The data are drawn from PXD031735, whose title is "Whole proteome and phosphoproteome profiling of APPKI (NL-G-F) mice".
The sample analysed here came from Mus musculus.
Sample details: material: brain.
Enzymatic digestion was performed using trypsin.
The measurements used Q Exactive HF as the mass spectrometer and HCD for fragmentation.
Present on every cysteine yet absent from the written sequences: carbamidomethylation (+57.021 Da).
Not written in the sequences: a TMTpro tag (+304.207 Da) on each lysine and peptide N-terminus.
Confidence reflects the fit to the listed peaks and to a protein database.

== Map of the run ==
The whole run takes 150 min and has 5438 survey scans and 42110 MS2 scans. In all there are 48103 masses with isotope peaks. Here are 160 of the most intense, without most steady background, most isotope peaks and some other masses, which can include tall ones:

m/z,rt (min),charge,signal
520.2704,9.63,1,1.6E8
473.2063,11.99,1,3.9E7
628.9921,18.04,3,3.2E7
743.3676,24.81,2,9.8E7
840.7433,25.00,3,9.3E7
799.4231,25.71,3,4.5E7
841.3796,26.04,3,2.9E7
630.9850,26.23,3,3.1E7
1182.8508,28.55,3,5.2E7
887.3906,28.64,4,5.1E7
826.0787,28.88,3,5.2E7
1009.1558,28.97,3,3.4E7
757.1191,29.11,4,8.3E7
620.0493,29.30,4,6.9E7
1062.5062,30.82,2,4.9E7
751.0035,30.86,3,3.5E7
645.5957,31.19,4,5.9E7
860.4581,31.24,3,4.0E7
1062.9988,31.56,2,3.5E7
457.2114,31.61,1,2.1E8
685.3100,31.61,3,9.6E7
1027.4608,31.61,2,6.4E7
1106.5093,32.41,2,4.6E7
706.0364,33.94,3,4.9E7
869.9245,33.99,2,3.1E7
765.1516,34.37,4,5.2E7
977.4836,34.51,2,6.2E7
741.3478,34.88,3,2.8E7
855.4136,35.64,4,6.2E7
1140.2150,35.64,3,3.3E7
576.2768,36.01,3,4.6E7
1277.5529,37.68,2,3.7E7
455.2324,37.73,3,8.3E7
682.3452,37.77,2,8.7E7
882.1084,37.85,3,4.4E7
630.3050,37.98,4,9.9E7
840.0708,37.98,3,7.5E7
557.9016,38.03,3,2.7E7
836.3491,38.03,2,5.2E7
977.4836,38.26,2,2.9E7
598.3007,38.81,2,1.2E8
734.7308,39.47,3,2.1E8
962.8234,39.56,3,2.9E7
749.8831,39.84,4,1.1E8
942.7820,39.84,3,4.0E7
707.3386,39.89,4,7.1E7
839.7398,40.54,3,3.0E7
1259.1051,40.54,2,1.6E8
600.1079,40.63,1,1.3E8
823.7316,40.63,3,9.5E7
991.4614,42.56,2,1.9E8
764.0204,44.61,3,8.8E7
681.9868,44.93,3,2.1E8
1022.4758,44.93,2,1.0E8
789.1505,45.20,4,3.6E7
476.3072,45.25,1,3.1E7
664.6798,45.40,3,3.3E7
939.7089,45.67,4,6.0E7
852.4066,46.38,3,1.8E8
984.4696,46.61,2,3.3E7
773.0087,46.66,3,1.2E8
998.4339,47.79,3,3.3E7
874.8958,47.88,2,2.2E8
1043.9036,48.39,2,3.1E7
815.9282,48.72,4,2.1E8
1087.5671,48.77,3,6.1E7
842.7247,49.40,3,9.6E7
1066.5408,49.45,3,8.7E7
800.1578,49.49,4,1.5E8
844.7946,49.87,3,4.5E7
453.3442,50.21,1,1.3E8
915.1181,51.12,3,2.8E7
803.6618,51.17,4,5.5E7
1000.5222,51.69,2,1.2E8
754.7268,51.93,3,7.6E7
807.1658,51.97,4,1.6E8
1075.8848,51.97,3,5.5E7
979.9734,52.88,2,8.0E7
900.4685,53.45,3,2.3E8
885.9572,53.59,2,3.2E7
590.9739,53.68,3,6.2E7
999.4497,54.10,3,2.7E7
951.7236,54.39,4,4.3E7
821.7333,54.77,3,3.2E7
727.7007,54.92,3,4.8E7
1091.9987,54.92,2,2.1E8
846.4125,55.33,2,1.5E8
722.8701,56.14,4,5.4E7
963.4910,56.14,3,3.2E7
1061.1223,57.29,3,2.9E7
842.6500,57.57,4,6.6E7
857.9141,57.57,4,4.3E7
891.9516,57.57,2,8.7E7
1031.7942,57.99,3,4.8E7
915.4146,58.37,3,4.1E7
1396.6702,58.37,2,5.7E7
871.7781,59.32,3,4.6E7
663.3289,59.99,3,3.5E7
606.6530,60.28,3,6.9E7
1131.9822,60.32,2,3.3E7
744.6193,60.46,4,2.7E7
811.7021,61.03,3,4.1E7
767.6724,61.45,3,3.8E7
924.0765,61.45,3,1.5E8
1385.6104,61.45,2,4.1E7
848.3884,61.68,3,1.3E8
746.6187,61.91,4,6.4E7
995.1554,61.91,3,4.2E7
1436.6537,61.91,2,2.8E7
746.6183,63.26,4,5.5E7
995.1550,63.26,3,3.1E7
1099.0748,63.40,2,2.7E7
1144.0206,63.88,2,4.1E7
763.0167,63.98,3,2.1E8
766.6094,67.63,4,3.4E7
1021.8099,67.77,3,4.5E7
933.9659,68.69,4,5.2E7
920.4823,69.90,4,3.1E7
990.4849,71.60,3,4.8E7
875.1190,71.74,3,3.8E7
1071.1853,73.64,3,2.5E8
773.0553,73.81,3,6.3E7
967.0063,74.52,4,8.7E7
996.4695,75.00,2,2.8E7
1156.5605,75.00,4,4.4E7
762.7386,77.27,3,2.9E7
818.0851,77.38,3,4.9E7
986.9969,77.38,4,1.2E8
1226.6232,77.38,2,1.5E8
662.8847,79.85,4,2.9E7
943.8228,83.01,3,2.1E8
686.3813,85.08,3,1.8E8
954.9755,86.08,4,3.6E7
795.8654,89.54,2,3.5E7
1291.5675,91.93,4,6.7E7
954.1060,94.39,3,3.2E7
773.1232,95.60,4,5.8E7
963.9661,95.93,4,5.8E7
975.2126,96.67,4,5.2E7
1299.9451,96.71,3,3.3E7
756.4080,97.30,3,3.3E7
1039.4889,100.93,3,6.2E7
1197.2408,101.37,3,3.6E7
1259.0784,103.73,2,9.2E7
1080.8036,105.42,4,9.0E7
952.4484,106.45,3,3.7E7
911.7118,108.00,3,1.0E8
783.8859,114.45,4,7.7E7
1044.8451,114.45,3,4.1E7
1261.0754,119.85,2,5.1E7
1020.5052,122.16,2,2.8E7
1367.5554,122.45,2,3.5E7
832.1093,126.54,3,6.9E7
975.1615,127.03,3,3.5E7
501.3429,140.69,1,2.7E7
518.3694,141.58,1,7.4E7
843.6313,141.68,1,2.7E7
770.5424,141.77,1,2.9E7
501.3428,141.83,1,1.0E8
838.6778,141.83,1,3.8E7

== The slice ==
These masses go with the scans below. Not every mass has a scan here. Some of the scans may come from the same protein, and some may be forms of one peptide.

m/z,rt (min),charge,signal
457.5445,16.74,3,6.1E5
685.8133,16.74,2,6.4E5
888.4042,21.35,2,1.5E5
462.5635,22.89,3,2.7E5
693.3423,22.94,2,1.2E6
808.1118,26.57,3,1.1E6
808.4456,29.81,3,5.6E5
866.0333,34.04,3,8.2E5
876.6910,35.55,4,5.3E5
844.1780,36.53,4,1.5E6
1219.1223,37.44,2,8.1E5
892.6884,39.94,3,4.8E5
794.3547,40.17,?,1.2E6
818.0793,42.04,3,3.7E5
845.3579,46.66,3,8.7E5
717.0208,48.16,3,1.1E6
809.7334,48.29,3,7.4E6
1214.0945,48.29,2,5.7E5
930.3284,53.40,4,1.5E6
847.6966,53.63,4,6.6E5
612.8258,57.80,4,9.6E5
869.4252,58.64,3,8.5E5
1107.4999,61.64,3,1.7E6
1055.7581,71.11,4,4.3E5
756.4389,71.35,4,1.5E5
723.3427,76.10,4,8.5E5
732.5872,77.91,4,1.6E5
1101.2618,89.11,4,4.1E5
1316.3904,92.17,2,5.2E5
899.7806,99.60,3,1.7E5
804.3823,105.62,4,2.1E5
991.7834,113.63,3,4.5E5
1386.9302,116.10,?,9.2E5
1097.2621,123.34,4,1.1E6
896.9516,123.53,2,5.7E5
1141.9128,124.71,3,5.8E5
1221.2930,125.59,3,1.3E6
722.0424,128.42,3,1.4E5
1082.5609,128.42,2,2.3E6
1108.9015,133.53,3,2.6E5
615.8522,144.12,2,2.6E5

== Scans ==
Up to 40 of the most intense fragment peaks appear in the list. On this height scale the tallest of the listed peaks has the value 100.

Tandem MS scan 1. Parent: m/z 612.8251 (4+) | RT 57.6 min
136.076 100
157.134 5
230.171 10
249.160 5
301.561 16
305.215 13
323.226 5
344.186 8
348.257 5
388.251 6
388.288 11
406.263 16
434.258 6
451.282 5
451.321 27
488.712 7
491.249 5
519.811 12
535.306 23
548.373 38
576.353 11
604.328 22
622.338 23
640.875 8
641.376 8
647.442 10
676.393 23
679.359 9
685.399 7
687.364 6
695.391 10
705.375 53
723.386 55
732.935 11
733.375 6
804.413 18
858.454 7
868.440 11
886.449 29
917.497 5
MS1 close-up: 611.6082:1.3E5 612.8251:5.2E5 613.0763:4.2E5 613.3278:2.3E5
Call: TESTYLAEIHRQS[+79.9663]PK (99%)
Labelled peaks: 136.076 [imm Y]; 305.215 [tag ion]; 406.263 [b1]; 451.282 [y5-H3PO4^2+]; 451.321 [y1]; 519.811 [y6-H3PO4^2+]; 535.306 [b2]; 548.373 [y2]; 576.353 [y7-H3PO4^2+]; 604.328 [b3-H2O]; 622.338 [b3]; 640.875 [y8-H3PO4^2+]; 641.376 [y8-H3PO4^2+ isotope]; 676.393 [y9-H3PO4^2+]; 695.391 [a4]; 705.375 [b4-H2O]; 723.386 [b4]; 732.935 [y10-H3PO4^2+]; 858.454 [b12-H2O^2+]; 868.440 [b5-H2O]; 886.449 [b5]

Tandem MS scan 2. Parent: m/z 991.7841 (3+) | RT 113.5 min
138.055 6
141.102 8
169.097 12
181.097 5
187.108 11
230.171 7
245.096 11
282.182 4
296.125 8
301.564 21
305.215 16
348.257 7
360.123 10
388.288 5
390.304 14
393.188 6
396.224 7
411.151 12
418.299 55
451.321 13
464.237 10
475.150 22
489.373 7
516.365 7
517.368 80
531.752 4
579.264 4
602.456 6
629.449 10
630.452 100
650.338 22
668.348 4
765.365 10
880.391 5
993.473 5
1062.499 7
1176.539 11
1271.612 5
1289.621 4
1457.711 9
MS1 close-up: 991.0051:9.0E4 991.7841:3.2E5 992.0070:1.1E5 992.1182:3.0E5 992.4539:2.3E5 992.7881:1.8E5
Call: LVLPM[+15.9949]DDS[+79.9663]EPALNSLDDTRHS[+79.9663]PA (65%) / LVLPM[+15.9949]DDSEPALNS[+79.9663]LDDTRHS[+79.9663]PA (20%)
Labelled peaks for the first candidate: 169.097 [y2-H2O]; 187.108 [y2]; 245.096 [int(PM[+15.9949])]; 282.182 [int(PAL)]; 305.215 [tag ion]; 360.123 [int(PM[+15.9949]D)]; 390.304 [a1]; 393.188 [y4-H3PO4]; 396.224 [int(PALN)]; 418.299 [b1]; 475.150 [int(PM[+15.9949]DD)]; 489.373 [a2]; 517.368 [b2]; 602.456 [a3]; 630.452 [b3]; 650.338 [y6-H3PO4]; 765.365 [y7-H3PO4]; 880.391 [y8-H3PO4]; 993.473 [y9-H3PO4]

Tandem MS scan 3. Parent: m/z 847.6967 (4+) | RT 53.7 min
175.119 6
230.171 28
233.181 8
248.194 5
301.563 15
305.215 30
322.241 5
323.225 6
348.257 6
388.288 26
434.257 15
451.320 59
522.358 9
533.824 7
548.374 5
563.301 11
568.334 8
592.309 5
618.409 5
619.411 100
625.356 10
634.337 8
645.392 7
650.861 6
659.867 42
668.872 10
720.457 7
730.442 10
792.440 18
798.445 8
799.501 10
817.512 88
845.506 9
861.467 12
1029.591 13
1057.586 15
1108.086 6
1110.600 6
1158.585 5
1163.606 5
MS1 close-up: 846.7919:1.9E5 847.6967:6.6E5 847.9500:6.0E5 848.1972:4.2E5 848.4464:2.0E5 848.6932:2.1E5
Call: EEAKS[+79.9663]NSPVS[+79.9663]EKPDPTPAK (65%) / EEAKS[+79.9663]NS[+79.9663]PVSEKPDPTPAK (25%) / EEAKSNS[+79.9663]PVS[+79.9663]EKPDPTPAK (5%)
Labelled peaks for the first candidate: 305.215 [tag ion]; 434.257 [b1]; 451.320 [y1]; 522.358 [y2]; 533.824 [b4^2+]; 563.301 [b2]; 568.334 [b5-H3PO4^2+]; 619.411 [y3]; 625.356 [b6-H3PO4^2+]; 634.337 [b3]; 645.392 [int(KPD)]; 668.872 [b7-H3PO4^2+]; 720.457 [y4]; 799.501 [y5-H2O]; 817.512 [y5]; 1029.591 [y7]

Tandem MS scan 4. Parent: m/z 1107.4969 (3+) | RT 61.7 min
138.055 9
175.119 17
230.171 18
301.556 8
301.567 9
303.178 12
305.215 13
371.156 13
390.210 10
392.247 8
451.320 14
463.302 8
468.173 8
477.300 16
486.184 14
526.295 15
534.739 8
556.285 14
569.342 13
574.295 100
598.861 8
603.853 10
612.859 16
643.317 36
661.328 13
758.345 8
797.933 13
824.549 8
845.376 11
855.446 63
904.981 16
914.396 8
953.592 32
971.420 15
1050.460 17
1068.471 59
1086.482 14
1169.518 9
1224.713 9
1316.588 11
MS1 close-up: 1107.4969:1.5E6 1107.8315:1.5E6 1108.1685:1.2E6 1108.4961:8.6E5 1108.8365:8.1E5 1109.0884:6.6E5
Call: SKEPSSPGTDDVFT[+79.9663]PGSSDS[+79.9663]PSSQR (90%)
Labelled peaks: 175.119 [y1]; 303.178 [y2]; 305.215 [tag ion]; 371.156 [int(PGTD)]; 390.210 [y3]; 392.247 [b1]; 477.300 [b3^2+]; 486.184 [int(PGTDD)]; 556.285 [y5-H2O]; 569.342 [b5^2+]; 574.295 [y5]; 603.853 [b6-H2O^2+]; 612.859 [b6^2+]; 643.317 [y6-H3PO4]; 758.345 [y7-H3PO4]; 797.933 [b10^2+]; 824.549 [b2]; 845.376 [y8-H3PO4]; 855.446 [b11^2+]; 904.981 [b12^2+]; 953.592 [b3]; 1086.482 [y11-H3PO4]; 1224.713 [b6]

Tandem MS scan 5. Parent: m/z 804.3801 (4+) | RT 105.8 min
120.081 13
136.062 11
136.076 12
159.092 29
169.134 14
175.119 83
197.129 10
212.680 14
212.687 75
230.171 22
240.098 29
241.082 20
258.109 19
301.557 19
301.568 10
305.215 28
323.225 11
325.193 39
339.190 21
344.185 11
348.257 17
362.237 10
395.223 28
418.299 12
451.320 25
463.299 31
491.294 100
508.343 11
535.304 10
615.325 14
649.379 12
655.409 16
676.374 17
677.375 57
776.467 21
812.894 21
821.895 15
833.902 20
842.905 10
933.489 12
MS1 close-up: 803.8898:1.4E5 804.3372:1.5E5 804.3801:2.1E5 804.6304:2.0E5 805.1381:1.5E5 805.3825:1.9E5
Call: WWQQEEQLGPEES[+79.9663]REEVRFPDR (90%)
Labelled peaks: 120.081 [imm F]; 159.092 [imm W]; 175.119 [y1]; 305.215 [tag ion]; 395.223 [y6^2+]; 463.299 [a1]; 491.294 [b1]; 649.379 [a2]; 677.375 [b2]; 842.905 [y14-H3PO4^2+]; 933.489 [b4]

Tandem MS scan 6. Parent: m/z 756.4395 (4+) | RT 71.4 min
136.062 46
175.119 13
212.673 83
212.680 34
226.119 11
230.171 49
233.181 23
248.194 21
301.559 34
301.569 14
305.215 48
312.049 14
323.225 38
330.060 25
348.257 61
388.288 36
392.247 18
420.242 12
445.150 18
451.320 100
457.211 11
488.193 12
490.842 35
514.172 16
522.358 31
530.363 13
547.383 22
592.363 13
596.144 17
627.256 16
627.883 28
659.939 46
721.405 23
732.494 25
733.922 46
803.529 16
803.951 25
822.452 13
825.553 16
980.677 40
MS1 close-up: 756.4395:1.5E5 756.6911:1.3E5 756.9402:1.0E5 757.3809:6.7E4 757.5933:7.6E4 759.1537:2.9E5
Call: SSIETKPDAS[+79.9663]PQLPKK (99%)
Labelled peaks: 305.215 [tag ion]; 392.247 [b1]; 451.320 [y1]; 490.842 [y3^2+]; 547.383 [y4^2+]; 592.363 [b3]; 627.883 [b6^2+]; 659.939 [y6^2+]; 721.405 [b4]; 733.922 [b8^2+]; 803.951 [b10-H3PO4^2+]; 822.452 [b5]; 980.677 [y3]

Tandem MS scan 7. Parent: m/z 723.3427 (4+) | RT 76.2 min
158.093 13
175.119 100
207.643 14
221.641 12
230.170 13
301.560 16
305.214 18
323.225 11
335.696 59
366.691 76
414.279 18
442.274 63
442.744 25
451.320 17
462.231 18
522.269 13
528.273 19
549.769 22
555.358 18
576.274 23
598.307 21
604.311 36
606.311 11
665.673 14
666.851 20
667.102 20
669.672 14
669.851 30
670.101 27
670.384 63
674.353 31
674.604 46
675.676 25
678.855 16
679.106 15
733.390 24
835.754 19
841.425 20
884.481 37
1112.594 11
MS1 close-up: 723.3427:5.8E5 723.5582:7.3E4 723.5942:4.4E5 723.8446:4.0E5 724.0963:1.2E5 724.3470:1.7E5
Call: HLDVDLDRQS[+79.9663]LSS[+79.9663]IDRNASER (50%) / HLDVDLDRQS[+79.9663]LS[+79.9663]SIDRNASER (45%) / HLDVDLDRQSLS[+79.9663]S[+79.9663]IDRNASER (5%)
Labelled peaks for the first candidate: 158.093 [y1-NH3]; 175.119 [y1]; 221.641 [b1^2+]; 305.214 [tag ion]; 335.696 [b3^2+]; 366.691 [y6^2+]; 414.279 [a1]; 442.274 [b1]; 442.744 [b5^2+]; 462.231 [y4]; 555.358 [b2]; 576.274 [y5]; 670.384 [b3]; 733.390 [b10-H3PO4^2+]; 884.481 [b5]; 1112.594 [b7]

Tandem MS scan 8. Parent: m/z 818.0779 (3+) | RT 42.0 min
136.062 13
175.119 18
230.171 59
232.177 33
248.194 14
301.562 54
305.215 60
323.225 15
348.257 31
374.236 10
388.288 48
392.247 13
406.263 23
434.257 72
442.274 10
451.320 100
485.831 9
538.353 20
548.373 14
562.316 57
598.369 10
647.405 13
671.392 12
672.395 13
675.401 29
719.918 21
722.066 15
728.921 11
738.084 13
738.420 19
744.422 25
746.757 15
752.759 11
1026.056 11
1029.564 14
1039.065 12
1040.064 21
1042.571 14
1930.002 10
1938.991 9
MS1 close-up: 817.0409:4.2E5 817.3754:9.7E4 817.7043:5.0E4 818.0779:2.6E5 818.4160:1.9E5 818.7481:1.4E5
Call: EQLS[+79.9663]TS[+79.9663]EENSKK (40%) / EQLS[+79.9663]TSEENS[+79.9663]KK (15%) / EQLS[+79.9663]T[+79.9663]SEENSKK (15%) / EQLST[+79.9663]S[+79.9663]EENSKK (15%)
Labelled peaks for the first candidate: 305.215 [tag ion]; 406.263 [a1]; 434.257 [b1]; 451.320 [y1]; 485.831 [y3^2+]; 562.316 [b2]; 598.369 [y5-H2O^2+]; 647.405 [a3]; 675.401 [b3]; 744.422 [b4-H3PO4]

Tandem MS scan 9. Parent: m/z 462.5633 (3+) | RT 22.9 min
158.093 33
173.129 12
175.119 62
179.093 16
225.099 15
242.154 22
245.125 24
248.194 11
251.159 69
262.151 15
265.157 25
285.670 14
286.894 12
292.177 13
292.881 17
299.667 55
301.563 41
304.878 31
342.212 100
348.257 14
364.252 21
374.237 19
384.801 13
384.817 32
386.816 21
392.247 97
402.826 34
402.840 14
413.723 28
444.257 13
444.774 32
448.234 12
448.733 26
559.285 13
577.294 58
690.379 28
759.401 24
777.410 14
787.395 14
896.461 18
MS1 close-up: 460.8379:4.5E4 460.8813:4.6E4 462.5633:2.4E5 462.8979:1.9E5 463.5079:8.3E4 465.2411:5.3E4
Call: SHS[+79.9663]LDSLSR (98%)
Labelled peaks: 158.093 [y1-NH3]; 175.119 [y1]; 245.125 [y2-NH3]; 262.151 [y2]; 265.157 [b2^2+]; 299.667 [b3-H3PO4^2+]; 364.252 [a1]; 392.247 [b1]; 413.723 [b5-H3PO4^2+]; 444.257 [y4-H2O]; 448.733 [y8-H3PO4^2+]; 559.285 [y5-H2O]; 577.294 [y5]; 690.379 [y6]; 759.401 [y7-H3PO4]; 896.461 [y8-H3PO4]

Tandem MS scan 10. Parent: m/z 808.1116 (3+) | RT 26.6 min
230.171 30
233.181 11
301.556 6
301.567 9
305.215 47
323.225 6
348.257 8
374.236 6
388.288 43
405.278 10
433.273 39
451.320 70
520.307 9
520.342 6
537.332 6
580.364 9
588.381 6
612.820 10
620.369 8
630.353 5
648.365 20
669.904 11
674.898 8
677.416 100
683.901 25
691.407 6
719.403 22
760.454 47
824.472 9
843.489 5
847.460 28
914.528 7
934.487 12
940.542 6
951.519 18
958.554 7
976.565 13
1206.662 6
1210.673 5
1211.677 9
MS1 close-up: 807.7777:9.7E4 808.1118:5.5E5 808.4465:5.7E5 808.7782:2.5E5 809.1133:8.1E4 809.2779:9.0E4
Call: QSQAQSKPTT[+79.9663]PEK (80%) / QSQAQS[+79.9663]KPTTPEK (10%) / QSQAQSKPT[+79.9663]TPEK (5%)
Labelled peaks for the first candidate: 305.215 [tag ion]; 405.278 [a1]; 433.273 [b1]; 451.320 [y1]; 520.307 [b2]; 520.342 [int(SK)]; 580.364 [y2]; 620.369 [a3]; 630.353 [b3-H2O]; 648.365 [b3]; 674.898 [b7-H2O^2+]; 677.416 [y3]; 683.901 [b7^2+]; 691.407 [a4]; 719.403 [b4]; 760.454 [y4-H3PO4]; 824.472 [b10-H3PO4^2+]; 847.460 [b5]; 934.487 [b6]; 958.554 [y6-H3PO4]

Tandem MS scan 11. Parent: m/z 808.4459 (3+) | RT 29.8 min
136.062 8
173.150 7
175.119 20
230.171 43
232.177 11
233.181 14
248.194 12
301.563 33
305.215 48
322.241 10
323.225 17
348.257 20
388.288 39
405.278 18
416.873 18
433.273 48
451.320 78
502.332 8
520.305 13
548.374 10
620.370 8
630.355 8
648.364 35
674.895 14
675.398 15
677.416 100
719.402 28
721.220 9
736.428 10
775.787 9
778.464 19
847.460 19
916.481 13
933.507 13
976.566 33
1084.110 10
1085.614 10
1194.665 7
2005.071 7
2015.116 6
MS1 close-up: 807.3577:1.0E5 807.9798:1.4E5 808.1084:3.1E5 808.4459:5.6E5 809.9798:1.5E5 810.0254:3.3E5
Call: QSQAQS[+79.9663]KPTTPEK isolated at M+1 (99%)
Labelled peaks: 305.215 [tag ion]; 405.278 [a1]; 433.273 [b1]; 451.320 [y1]; 520.305 [b2]; 620.370 [a3]; 630.355 [b3-H2O]; 648.364 [b3]; 674.895 [b7-H3PO4^2+]; 675.398 [b7-H3PO4^2+ isotope]; 677.416 [y3]; 719.402 [b4]; 778.464 [y4]; 847.460 [b5]; 916.481 [b6-H3PO4]; 976.566 [y6]

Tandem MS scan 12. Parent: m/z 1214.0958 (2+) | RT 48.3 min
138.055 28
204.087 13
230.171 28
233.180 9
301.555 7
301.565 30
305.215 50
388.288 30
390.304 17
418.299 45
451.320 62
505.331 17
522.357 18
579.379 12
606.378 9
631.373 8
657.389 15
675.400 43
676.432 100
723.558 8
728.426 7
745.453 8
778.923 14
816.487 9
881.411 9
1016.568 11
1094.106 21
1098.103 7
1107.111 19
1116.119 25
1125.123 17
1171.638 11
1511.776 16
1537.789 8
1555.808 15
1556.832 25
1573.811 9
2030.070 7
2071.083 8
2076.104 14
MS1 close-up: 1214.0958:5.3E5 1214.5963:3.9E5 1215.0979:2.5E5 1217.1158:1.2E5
Call: LSTS[+79.9663]PATRDEAAS[+79.9663]PGAK (99%)
Labelled peaks: 305.215 [tag ion]; 390.304 [a1]; 418.299 [b1]; 451.320 [y1]; 505.331 [b2]; 522.357 [y2]; 579.379 [y3]; 606.378 [b3]; 675.400 [b4-H3PO4]; 676.432 [y4]; 745.453 [y5-H3PO4]; 778.923 [y13-H3PO4^2+]; 816.487 [y6-H3PO4]; 1016.568 [y8-H3PO4]; 1556.832 [y13-H3PO4]

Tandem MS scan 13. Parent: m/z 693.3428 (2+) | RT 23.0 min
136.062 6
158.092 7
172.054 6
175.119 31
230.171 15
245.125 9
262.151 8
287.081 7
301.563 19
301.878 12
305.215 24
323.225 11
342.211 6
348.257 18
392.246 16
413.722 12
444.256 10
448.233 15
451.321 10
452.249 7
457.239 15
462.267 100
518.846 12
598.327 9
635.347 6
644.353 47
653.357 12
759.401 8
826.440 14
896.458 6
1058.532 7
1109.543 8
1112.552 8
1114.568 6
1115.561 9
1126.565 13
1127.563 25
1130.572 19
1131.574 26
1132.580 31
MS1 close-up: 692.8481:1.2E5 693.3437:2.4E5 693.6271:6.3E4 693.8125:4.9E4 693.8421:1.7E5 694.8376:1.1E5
The same neutral mass as scan 9, at another charge and at about the same time. Shared peaks include scan 9's b1, y1 and y2.
Call: SHS[+79.9663]LDSLSR (99%)
Labelled peaks: 158.092 [y1-NH3]; 175.119 [y1]; 245.125 [y2-NH3]; 262.151 [y2]; 305.215 [tag ion]; 392.246 [b1]; 413.722 [b5-H3PO4^2+]; 444.256 [y4-H2O]; 457.239 [b6-H3PO4^2+]; 462.267 [y4]; 598.327 [b3-H3PO4]; 644.353 [prec-H3PO4^2+]; 759.401 [y7-H3PO4]; 826.440 [b5-H3PO4]; 896.458 [y8-H3PO4]

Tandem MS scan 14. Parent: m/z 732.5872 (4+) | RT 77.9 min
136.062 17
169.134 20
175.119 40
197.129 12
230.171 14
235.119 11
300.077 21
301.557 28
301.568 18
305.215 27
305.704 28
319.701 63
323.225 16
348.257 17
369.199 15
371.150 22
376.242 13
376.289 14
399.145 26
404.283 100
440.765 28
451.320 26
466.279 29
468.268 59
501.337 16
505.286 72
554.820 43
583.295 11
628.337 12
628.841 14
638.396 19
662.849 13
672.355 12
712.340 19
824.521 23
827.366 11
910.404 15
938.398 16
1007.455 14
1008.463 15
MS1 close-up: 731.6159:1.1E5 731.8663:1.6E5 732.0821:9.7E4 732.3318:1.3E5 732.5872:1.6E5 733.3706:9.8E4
Call: VPHLEEVM[+15.9949]S[+79.9663]PVTTPT[+79.9663]DEDVGHR isolated at M+2 (75%) / VPHLEEVM[+15.9949]SPVTT[+79.9663]PT[+79.9663]DEDVGHR isolated at M+2 (15%) / VPHLEEVM[+15.9949]SPVT[+79.9663]TPT[+79.9663]DEDVGHR isolated at M+2 (5%)
Labelled peaks for the first candidate: 169.134 [int(PV-CO)]; 175.119 [y1]; 197.129 [int(PV)]; 235.119 [int(PH)]; 305.215 [tag ion]; 319.701 [b3^2+]; 369.199 [y3]; 376.242 [b4^2+]; 376.289 [a1]; 404.283 [b1]; 440.765 [b5^2+]; 468.268 [y4]; 501.337 [b2]; 505.286 [b6^2+]; 554.820 [b7^2+]; 583.295 [y5]; 628.337 [b8^2+]; 628.841 [b8^2+ isotope]; 638.396 [b3]; 662.849 [b9-H3PO4^2+]; 712.340 [y6]; 827.366 [y7]; 910.404 [y8-H3PO4]; 1007.455 [y9-H3PO4]; 1008.463 [y9-H3PO4 isotope]

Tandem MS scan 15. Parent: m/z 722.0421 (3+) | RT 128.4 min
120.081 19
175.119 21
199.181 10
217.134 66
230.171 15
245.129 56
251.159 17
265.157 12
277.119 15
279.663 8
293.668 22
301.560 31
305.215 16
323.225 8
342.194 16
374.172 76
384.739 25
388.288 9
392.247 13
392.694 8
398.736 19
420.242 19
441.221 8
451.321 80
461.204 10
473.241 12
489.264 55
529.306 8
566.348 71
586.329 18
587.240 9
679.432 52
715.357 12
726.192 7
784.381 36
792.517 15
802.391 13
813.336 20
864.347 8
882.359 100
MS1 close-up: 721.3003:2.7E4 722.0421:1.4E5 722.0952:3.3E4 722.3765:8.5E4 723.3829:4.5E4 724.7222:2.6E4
Call: DS[+79.9663]PESPFEVIIDK (99%)
Labelled peaks: 120.081 [imm F]; 217.134 [int(PF-CO)]; 245.129 [int(PF)]; 277.119 [int(FE)]; 305.215 [tag ion]; 374.172 [int(PFE)]; 392.247 [a1]; 420.242 [b1]; 451.321 [y1]; 461.204 [int(ESPF)]; 473.241 [int(PFEV)]; 489.264 [b2-H3PO4]; 566.348 [y2]; 586.329 [int(PFEVI)]; 587.240 [b2]; 679.432 [y3]; 715.357 [b4-H3PO4]; 792.517 [y4]; 802.391 [b5-H3PO4]; 813.336 [b4]; 882.359 [b5-H2O]

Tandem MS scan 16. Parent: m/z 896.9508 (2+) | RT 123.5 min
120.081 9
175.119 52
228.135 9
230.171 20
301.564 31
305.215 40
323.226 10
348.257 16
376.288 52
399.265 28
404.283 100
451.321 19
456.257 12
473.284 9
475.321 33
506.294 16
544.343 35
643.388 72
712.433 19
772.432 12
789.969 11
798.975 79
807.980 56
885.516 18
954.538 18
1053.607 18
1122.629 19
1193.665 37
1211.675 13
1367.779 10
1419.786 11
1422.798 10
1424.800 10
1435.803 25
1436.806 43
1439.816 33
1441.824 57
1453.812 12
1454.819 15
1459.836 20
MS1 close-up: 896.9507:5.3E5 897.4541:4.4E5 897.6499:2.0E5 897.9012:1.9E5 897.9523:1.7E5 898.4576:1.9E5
Call: VAS[+79.9663]VS[+79.9663]LEGLNLAR (99%)
Labelled peaks: 175.119 [y1]; 305.215 [tag ion]; 376.288 [a1]; 404.283 [b1]; 456.257 [y4-NH3]; 473.284 [y4]; 475.321 [b2]; 544.343 [b3-H3PO4]; 643.388 [y6]; 772.432 [y7]; 885.516 [y8]; 954.538 [y9-H3PO4]; 1053.607 [y10-H3PO4]

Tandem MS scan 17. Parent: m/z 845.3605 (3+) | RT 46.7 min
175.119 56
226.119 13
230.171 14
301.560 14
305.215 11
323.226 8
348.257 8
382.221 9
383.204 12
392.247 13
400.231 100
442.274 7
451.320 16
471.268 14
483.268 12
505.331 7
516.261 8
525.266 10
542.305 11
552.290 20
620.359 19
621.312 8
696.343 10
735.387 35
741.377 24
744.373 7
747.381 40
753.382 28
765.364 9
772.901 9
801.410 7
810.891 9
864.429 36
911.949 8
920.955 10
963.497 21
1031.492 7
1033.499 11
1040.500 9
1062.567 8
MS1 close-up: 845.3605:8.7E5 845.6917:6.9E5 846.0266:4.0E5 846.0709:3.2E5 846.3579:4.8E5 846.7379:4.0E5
Call: SIDDEVVEQRS[+79.9663]GSS[+79.9663]T[+79.9663]PQR (55%) / SIDDEVVEQRS[+79.9663]GS[+79.9663]ST[+79.9663]PQR (40%)
Labelled peaks for the first candidate: 175.119 [y1]; 226.119 [int(PQ)]; 305.215 [tag ion]; 382.221 [y3-H2O]; 383.204 [y3-NH3]; 392.247 [b1]; 400.231 [y3]; 483.268 [y4-H3PO4]; 505.331 [b2]; 620.359 [b3]; 735.387 [b4]; 772.901 [b11-H3PO4^2+]; 801.410 [b12-H3PO4^2+]; 864.429 [b5]; 963.497 [b6]; 1062.567 [b7]

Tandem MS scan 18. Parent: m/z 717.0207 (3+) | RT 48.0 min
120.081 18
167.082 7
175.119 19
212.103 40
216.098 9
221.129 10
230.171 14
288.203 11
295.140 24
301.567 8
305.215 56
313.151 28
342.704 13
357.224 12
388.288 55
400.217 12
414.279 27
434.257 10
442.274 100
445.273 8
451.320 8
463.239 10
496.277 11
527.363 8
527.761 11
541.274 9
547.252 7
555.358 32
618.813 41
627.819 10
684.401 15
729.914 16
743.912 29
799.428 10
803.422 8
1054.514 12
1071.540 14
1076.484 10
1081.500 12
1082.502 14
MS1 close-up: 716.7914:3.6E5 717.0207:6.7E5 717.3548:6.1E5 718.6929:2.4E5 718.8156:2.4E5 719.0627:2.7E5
Call: HIEDS[+79.9663]GEKPNTFS (60%)
Labelled peaks: 120.081 [imm F]; 295.140 [int(PNT-H2O)]; 305.215 [tag ion]; 313.151 [int(PNT)]; 342.704 [b3^2+]; 400.217 [b4^2+]; 414.279 [a1]; 442.274 [b1]; 463.239 [b6-H3PO4^2+]; 527.363 [a2]; 527.761 [b7-H3PO4^2+]; 547.252 [y5-H2O]; 555.358 [b2]; 684.401 [b3]; 743.912 [b8-H3PO4^2+]; 799.428 [b4]; 1054.514 [b7-H3PO4]

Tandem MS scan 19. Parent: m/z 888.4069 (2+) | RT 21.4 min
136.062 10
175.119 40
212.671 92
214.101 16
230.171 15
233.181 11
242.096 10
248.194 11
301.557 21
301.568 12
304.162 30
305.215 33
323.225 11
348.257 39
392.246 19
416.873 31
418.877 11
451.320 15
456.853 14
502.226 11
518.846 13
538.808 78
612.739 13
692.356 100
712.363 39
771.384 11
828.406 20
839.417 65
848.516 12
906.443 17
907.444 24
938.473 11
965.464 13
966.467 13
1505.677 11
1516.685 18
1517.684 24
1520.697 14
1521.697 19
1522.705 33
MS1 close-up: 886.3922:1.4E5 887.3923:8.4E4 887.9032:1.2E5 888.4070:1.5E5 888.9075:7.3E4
Call: SSYEGHPLS[+79.9663]EER isolated at M+1 (99%)
Labelled peaks: 175.119 [y1]; 304.162 [y2]; 305.215 [tag ion]; 392.246 [b1]; 502.226 [y4-H3PO4]; 712.363 [y6-H3PO4]; 771.384 [b4]; 828.406 [b5]; 906.443 [y8-H3PO4]; 907.444 [y8-H3PO4 isotope]; 965.464 [b6]; 966.467 [b6 isotope]

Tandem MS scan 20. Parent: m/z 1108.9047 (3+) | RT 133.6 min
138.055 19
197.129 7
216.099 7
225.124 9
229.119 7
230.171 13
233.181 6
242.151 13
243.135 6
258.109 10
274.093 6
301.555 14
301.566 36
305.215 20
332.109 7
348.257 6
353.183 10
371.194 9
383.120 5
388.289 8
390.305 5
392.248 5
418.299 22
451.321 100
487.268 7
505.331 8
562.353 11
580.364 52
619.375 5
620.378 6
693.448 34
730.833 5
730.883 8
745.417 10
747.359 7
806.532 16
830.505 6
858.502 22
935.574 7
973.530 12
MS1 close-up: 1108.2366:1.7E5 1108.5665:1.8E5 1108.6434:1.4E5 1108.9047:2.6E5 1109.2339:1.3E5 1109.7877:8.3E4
Call: LSNGS[+79.9663]IDSTDDTSQIVELQELLEK isolated at M+2 (85%)
Labelled peaks: 216.099 [int(SQ)]; 225.124 [int(EL-H2O)]; 229.119 [int(ID)]; 242.151 [int(QI)]; 243.135 [int(EL)]; 258.109 [int(QE)]; 305.215 [tag ion]; 332.109 [int(TDD)]; 353.183 [int(ELQ-H2O)]; 371.194 [int(ELQ)]; 390.305 [a1]; 418.299 [b1]; 451.321 [y1]; 505.331 [b2]; 562.353 [y2-H2O]; 580.364 [y2]; 619.375 [b3]; 620.378 [b3 isotope]; 693.448 [y3]; 745.417 [b5-H3PO4]; 806.532 [y4]; 858.502 [b6-H3PO4]; 935.574 [y5]; 973.530 [b7-H3PO4]

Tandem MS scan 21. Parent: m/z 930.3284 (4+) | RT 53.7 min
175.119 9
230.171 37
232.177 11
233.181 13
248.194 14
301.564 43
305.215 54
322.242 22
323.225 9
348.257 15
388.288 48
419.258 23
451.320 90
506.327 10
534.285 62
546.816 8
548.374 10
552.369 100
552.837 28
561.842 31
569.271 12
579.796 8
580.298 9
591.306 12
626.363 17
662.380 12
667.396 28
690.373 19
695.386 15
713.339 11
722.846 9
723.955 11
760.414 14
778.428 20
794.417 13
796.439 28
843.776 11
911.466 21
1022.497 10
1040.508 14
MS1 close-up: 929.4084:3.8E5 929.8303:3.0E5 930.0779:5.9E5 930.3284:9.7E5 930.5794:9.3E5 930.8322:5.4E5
Call: not identified

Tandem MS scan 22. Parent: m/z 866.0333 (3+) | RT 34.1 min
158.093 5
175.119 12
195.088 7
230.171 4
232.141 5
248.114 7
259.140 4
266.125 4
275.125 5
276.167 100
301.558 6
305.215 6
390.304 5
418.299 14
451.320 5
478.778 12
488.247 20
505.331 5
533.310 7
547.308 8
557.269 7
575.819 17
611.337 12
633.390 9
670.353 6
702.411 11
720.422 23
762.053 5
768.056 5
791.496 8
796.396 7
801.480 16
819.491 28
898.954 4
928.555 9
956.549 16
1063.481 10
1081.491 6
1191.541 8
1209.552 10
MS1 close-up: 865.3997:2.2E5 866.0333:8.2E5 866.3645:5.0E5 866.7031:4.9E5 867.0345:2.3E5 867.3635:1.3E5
Call: LSQSVHHGASS[+79.9663]EGS[+79.9663]LS[+79.9663]PDTR (50%) / LSQSVHHGAS[+79.9663]SEGS[+79.9663]LS[+79.9663]PDTR (30%) / LSQSVHHGAS[+79.9663]S[+79.9663]EGSLS[+79.9663]PDTR (15%)
Labelled peaks for the first candidate: 158.093 [y1-NH3]; 175.119 [y1]; 195.088 [int(HG)]; 259.140 [y2-NH3]; 266.125 [int(HGA)]; 275.125 [int(HH)]; 276.167 [y2]; 305.215 [tag ion]; 390.304 [a1]; 418.299 [b1]; 478.778 [b6^2+]; 488.247 [y4]; 505.331 [b2]; 547.308 [b7^2+]; 557.269 [y5-H3PO4]; 575.819 [b8^2+]; 611.337 [b9^2+]; 633.390 [b3]; 670.353 [y6-H3PO4]; 702.411 [b4-H2O]; 720.422 [b4]; 791.496 [a5]; 801.480 [b5-H2O]; 819.491 [b5]; 928.555 [a6]; 956.549 [b6]

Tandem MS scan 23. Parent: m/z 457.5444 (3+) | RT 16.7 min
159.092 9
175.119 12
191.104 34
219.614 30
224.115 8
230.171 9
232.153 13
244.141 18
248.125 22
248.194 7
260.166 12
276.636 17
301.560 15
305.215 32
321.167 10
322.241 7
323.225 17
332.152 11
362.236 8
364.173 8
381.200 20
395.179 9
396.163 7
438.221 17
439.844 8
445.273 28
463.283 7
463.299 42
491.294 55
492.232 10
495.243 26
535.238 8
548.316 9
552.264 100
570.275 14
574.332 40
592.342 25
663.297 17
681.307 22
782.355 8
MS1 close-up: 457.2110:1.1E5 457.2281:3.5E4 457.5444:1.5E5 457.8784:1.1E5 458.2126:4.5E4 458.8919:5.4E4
Call: WTEGGGHS[+79.9663]R (98%)
Labelled peaks: 159.092 [imm W]; 175.119 [y1]; 191.104 [y3-H3PO4^2+]; 219.614 [y4-H3PO4^2+]; 244.141 [y2-H3PO4]; 248.125 [y5-H3PO4^2+]; 276.636 [y6-H3PO4^2+]; 305.215 [tag ion]; 381.200 [y3-H3PO4]; 438.221 [y4-H3PO4]; 463.299 [a1]; 491.294 [b1]; 495.243 [y5-H3PO4]; 552.264 [y6-H3PO4]; 574.332 [b2-H2O]; 592.342 [b2]; 681.307 [y7-H3PO4]; 782.355 [y8-H3PO4]

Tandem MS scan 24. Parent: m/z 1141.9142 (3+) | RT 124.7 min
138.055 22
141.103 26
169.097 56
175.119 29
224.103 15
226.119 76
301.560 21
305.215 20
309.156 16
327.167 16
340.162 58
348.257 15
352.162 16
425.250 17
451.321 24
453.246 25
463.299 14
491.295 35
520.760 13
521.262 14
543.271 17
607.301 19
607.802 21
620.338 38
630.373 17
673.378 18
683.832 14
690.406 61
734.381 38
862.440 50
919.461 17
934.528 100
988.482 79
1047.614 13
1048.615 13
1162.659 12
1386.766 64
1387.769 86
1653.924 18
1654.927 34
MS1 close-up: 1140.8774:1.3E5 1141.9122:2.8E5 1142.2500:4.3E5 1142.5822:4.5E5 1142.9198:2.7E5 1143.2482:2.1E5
Call: WENQGS[+79.9663]PQTSLSAPAVPQNLPFPPALHR (90%)
Labelled peaks: 141.103 [int(AP-CO)]; 169.097 [int(AP)]; 175.119 [y1]; 226.119 [int(PQ)]; 305.215 [tag ion]; 309.156 [int(PQT-H2O)]; 327.167 [int(PQT)]; 340.162 [int(PQN)]; 453.246 [int(PQNL)]; 463.299 [a1]; 491.295 [b1]; 620.338 [b2]; 673.378 [y6-NH3]; 690.406 [y6]; 734.381 [b3]; 862.440 [b4]; 919.461 [b5]; 934.528 [y8]; 988.482 [b6-H3PO4]; 1047.614 [y9]; 1048.615 [y9 isotope]; 1386.766 [y12]; 1387.769 [y12 isotope]; 1653.924 [y15]; 1654.927 [y15 isotope]

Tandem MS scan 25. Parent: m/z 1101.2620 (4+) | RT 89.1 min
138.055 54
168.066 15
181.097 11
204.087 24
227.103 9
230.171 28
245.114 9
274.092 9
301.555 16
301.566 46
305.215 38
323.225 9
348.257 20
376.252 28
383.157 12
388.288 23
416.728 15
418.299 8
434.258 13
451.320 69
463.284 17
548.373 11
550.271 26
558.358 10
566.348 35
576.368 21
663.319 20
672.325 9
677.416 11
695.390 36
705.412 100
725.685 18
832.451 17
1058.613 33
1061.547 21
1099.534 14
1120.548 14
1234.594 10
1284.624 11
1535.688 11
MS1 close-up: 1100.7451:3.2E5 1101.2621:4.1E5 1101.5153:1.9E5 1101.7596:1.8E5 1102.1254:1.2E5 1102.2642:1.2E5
Call: ASIEPPEEEEEERPVVN[+0.9840]GNGVVIT[+79.9663]PES[+79.9663]SEHEDK isolated at M+1 (85%) / ASIEPPEEEEEERPVVNGN[+0.9840]GVVIT[+79.9663]PES[+79.9663]SEHEDK isolated at M+1 (5%)
Labelled peaks for the first candidate: 227.103 [int(EP)]; 305.215 [tag ion]; 348.257 [a1]; 376.252 [b1]; 416.728 [y4^2+]; 451.320 [y1]; 463.284 [b2]; 548.373 [a3]; 558.358 [b3-H2O]; 566.348 [y2]; 576.368 [b3]; 672.325 [y9-H3PO4^2+]; 677.416 [a4]; 695.390 [y3]; 705.412 [b4]; 832.451 [y4]; 1120.548 [b17^2+]; 1234.594 [b20^2+]

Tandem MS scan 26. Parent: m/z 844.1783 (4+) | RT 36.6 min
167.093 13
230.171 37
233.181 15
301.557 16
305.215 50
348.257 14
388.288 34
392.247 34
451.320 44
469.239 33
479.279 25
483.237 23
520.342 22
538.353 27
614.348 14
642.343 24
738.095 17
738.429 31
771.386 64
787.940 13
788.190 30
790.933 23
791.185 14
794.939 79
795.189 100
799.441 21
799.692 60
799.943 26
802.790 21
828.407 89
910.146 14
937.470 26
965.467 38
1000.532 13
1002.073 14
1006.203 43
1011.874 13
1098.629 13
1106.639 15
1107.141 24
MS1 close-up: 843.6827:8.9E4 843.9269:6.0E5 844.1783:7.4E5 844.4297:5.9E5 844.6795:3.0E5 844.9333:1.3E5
Call: SSYEGHPLSEERRPS[+79.9663]PKES[+79.9663]K isolated at M+1 (40%) / SSYEGHPLS[+79.9663]EERRPS[+79.9663]PKESK isolated at M+1 (35%) / SSYEGHPLS[+79.9663]EERRPSPKES[+79.9663]K isolated at M+1 (10%)
Labelled peaks for the first candidate: 305.215 [tag ion]; 392.247 [b1]; 451.320 [y1]; 479.279 [b2]; 483.237 [b6^2+]; 520.342 [y2-H3PO4]; 614.348 [a3]; 642.343 [b3]; 771.386 [b4]; 799.943 [y8-H3PO4^2+]; 828.407 [b5]; 937.470 [a6]; 965.467 [b6]

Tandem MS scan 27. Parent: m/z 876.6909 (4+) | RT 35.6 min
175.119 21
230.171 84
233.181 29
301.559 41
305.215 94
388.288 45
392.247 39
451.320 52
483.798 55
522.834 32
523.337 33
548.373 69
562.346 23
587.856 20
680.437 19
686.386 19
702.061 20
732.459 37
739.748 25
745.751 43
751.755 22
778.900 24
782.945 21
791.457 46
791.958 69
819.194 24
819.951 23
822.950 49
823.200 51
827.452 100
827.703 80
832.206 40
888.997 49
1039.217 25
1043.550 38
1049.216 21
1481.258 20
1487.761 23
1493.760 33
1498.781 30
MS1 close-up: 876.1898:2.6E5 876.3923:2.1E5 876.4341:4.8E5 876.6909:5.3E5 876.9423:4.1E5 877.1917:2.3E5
Call: SGS[+79.9663]NKSSYEGHPLS[+79.9663]EERRPSPK isolated at M+2 (20%) / SGSNKSS[+79.9663]YEGHPLS[+79.9663]EERRPSPK isolated at M+2 (15%) / SGSNKS[+79.9663]SYEGHPLS[+79.9663]EERRPSPK isolated at M+2 (15%) / SGSNKSSY[+79.9663]EGHPLS[+79.9663]EERRPSPK isolated at M+2 (10%)
Labelled peaks for the first candidate: 305.215 [tag ion]; 392.247 [b1]; 451.320 [y1]; 522.834 [y6^2+]; 523.337 [y6^2+ isotope]; 548.373 [y2]; 686.386 [y9-H3PO4^2+]; 732.459 [y4]; 791.457 [y11-H3PO4^2+]; 791.958 [y11-H3PO4^2+ isotope]

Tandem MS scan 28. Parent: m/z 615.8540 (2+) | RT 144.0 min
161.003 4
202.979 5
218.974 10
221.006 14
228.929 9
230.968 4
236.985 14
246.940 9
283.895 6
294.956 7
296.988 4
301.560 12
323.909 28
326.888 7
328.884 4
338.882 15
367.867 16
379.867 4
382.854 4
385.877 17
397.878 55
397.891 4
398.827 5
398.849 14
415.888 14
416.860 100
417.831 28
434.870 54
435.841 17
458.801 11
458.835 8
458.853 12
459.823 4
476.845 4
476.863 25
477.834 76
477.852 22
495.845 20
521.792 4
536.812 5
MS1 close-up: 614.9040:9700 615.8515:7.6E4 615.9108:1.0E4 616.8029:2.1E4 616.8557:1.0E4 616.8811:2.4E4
Call: none found

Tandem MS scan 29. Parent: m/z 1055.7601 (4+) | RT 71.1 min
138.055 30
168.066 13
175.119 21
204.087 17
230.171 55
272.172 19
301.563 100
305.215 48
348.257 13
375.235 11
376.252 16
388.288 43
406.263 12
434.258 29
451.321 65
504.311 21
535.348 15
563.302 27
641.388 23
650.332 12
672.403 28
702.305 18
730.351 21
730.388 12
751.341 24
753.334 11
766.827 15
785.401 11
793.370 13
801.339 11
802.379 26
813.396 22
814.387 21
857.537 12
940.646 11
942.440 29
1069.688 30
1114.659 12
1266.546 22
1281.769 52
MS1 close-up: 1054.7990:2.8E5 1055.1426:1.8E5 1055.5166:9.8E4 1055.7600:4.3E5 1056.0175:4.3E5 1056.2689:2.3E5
Call: none found

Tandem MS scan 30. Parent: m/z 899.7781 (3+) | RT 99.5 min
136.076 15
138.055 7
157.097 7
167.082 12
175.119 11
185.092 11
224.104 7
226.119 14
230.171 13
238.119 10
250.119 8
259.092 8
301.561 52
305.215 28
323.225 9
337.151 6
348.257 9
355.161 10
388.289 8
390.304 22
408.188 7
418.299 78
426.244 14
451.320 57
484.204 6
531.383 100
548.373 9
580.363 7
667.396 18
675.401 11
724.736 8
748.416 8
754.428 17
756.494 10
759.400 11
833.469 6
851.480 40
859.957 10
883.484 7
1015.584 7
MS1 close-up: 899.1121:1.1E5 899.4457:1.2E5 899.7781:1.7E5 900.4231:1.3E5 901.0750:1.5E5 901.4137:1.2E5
Call: IIPQEELNS[+79.9663]PTS[+79.9663]APSSEK isolated at M+2 (55%) / IIPQEELNS[+79.9663]PT[+79.9663]SAPSSEK isolated at M+2 (25%) / IIPQEELNSPT[+79.9663]S[+79.9663]APSSEK isolated at M+2 (5%)
Labelled peaks for the first candidate: 157.097 [int(PS-CO)]; 167.082 [int(PS-H2O)]; 185.092 [int(PS)]; 226.119 [int(PQ)]; 259.092 [int(EE)]; 305.215 [tag ion]; 337.151 [int(PQE-H2O)]; 355.161 [int(PQE)]; 390.304 [a1]; 418.299 [b1]; 426.244 [y5^2+]; 451.320 [y1]; 484.204 [int(PQEE)]; 531.383 [b2]; 580.363 [y2]; 667.396 [y3]; 754.428 [y4]; 756.494 [b4]; 833.469 [y5-H2O]; 851.480 [y5]

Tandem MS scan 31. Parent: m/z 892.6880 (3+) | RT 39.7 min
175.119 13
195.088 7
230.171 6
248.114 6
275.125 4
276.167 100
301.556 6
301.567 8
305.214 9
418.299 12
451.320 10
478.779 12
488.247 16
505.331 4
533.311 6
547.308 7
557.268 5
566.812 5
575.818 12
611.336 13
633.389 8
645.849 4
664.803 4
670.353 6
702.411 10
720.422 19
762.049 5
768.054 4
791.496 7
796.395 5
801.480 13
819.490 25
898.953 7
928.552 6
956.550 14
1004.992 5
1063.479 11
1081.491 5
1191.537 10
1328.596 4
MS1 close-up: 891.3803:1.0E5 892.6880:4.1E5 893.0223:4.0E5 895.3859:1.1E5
Call: LSQSVHHGAS[+79.9663]S[+79.9663]EGS[+79.9663]LS[+79.9663]PDTR (98%)
Labelled peaks: 175.119 [y1]; 195.088 [int(HG)]; 275.125 [int(HH)]; 276.167 [y2]; 305.214 [tag ion]; 418.299 [b1]; 478.779 [b6^2+]; 488.247 [y4]; 505.331 [b2]; 547.308 [b7^2+]; 557.268 [y5-H3PO4]; 566.812 [b8-H2O^2+]; 575.818 [b8^2+]; 611.336 [b9^2+]; 633.389 [b3]; 645.849 [b10-H3PO4^2+]; 670.353 [y6-H3PO4]; 702.411 [b4-H2O]; 720.422 [b4]; 791.496 [a5]; 801.480 [b5-H2O]; 819.490 [b5]; 928.552 [a6]; 956.550 [b6]

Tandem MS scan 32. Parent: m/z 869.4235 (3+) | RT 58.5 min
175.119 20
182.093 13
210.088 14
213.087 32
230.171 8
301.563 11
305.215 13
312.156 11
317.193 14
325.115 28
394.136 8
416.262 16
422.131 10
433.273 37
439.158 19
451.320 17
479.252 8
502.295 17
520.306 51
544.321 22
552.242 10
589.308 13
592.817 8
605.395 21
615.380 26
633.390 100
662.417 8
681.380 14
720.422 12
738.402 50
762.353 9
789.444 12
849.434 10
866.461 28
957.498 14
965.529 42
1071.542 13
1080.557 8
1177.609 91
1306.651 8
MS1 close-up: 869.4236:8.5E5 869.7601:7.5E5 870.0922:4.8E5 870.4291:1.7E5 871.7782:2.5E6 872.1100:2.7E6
Call: QSLSS[+79.9663]ADNLEPDVQGHQVAAR (95%)
Labelled peaks: 175.119 [y1]; 213.087 [int(PD)]; 305.215 [tag ion]; 312.156 [int(PDV)]; 317.193 [y3]; 416.262 [y4]; 433.273 [b1]; 439.158 [int(LSS[+79.9663]A)]; 502.295 [b2-H2O]; 520.306 [b2]; 544.321 [y5]; 589.308 [y11^2+]; 605.395 [a3]; 615.380 [b3-H2O]; 633.390 [b3]; 681.380 [y6]; 720.422 [b4]; 738.402 [y7]; 789.444 [b5-H3PO4]; 849.434 [y8-NH3]; 866.461 [y8]; 965.529 [y9]; 1080.557 [y10]; 1177.609 [y11]; 1306.651 [y12]

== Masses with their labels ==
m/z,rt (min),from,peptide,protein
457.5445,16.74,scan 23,WTEGGGHS[+79.9663]R,Chgb
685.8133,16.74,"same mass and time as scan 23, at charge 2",WTEGGGHS[+79.9663]R,Chgb
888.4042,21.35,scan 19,SSYEGHPLS[+79.9663]EER isolated at M+1,Chgb
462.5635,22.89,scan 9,SHS[+79.9663]LDSLSR,Ccdc177
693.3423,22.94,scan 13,SHS[+79.9663]LDSLSR,Ccdc177
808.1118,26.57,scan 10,QSQAQSKPTT[+79.9663]PEK (site uncertain),Arfgef2
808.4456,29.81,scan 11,QSQAQS[+79.9663]KPTTPEK isolated at M+1,Arfgef2
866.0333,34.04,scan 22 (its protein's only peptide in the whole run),LSQSVHHGASS[+79.9663]EGS[+79.9663]LS[+79.9663]PDTR (site uncertain),Wasf3 (rests on one peptide)
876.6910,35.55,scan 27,SGS[+79.9663]NKSSYEGHPLS[+79.9663]EERRPSPK isolated at M+2 (only a guess),"Chgb, if the peptide is right"
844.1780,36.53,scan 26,SSYEGHPLSEERRPS[+79.9663]PKES[+79.9663]K isolated at M+1 (site uncertain),Chgb
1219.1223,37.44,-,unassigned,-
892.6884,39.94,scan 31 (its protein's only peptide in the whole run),LSQSVHHGAS[+79.9663]S[+79.9663]EGS[+79.9663]LS[+79.9663]PDTR,Wasf3 (rests on one peptide)
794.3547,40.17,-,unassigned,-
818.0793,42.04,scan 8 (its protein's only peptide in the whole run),EQLS[+79.9663]TS[+79.9663]EENSKK (site uncertain),"CSN1S2 of Bos taurus, a contaminant (rests on one peptide)"
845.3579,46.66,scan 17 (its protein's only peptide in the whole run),SIDDEVVEQRS[+79.9663]GSS[+79.9663]T[+79.9663]PQR (site uncertain),Prkaa2 (rests on one peptide)
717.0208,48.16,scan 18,HIEDS[+79.9663]GEKPNTFS (uncertain),"Chgb, if the peptide is right"
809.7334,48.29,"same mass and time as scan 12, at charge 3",LSTS[+79.9663]PATRDEAAS[+79.9663]PGAK,Tcf20
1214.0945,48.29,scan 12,LSTS[+79.9663]PATRDEAAS[+79.9663]PGAK,Tcf20
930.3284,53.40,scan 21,unassigned,-
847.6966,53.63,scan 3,EEAKS[+79.9663]NSPVS[+79.9663]EKPDPTPAK (site uncertain),Zmynd8
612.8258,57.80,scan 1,TESTYLAEIHRQS[+79.9663]PK,Gramd1b
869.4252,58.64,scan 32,QSLSS[+79.9663]ADNLEPDVQGHQVAAR,Arfgef2
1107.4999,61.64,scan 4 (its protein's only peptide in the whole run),SKEPSSPGTDDVFT[+79.9663]PGSSDS[+79.9663]PSSQR,Slc9a1 (rests on one peptide)
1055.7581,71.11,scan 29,unassigned,-
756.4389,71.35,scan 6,SSIETKPDAS[+79.9663]PQLPKK,Gramd1b
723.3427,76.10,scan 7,HLDVDLDRQS[+79.9663]LSS[+79.9663]IDRNASER (site uncertain),Arfgef2
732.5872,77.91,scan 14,VPHLEEVM[+15.9949]S[+79.9663]PVTTPT[+79.9663]DEDVGHR isolated at M+2 (site uncertain),Gramd1b
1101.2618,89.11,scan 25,ASIEPPEEEEEERPVVN[+0.9840]GNGVVIT[+79.9663]PES[+79.9663]SEHEDK isolated at M+1,Magi2
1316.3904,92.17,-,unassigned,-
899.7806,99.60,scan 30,IIPQEELNS[+79.9663]PTS[+79.9663]APSSEK isolated at M+2 (site uncertain),Magi2
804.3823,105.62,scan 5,WWQQEEQLGPEES[+79.9663]REEVRFPDR,Chgb
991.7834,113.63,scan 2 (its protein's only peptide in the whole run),LVLPM[+15.9949]DDS[+79.9663]EPALNSLDDTRHS[+79.9663]PA (site uncertain),Slc9a6 (rests on one peptide)
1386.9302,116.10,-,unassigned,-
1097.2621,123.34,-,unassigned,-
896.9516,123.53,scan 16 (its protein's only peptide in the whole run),VAS[+79.9663]VS[+79.9663]LEGLNLAR,Ppfia2 (rests on one peptide)
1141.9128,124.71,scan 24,WENQGS[+79.9663]PQTSLSAPAVPQNLPFPPALHR,Magi2
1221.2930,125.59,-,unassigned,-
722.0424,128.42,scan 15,DS[+79.9663]PESPFEVIIDK,Rtn3
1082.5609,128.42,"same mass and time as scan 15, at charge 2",DS[+79.9663]PESPFEVIIDK,Rtn3
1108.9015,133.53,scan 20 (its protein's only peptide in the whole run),LSNGS[+79.9663]IDSTDDTSQIVELQELLEK isolated at M+2,Ppfia2 (rests on one peptide)
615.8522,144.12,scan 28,unassigned,-

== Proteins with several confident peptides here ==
- Scans 1, 6 and 14: 3 peptides of Protein Aster-B (Gramd1b, Q80TI0). These scans cover residues 265-280, 538-552 and 573-594 of its 738 residues.
- Scans 5, 19, 23 and 26: 4 peptides of Secretogranin-1 (Chgb, P16014). These scans cover residues 122-130, 300-319 and 481-502 of its 677 residues. Scans 18 and 27 may belong here too.
- Scans 7, 10, 11 and 32: 3 peptides of Brefeldin A-inhibited guanine nucleotide-exchange protein 2 (Arfgef2, A2A5R2). These scans cover residues 235-247, 352-372 and 1509-1529 of its 1792 residues.
- Scans 16 and 20: 2 peptides of Liprin-alpha-2 (Ppfia2, Q8BSS9). These scans cover residues 256-279 and 685-697 of its 1257 residues.
- Scans 24, 25 and 30: 3 peptides of Membrane-associated guanylate kinase, WW and PDZ domain-containing protein 2 (Magi2, Q9WVQ1). These scans cover residues 226-258, 697-724 and 1005-1022 of its 1275 residues.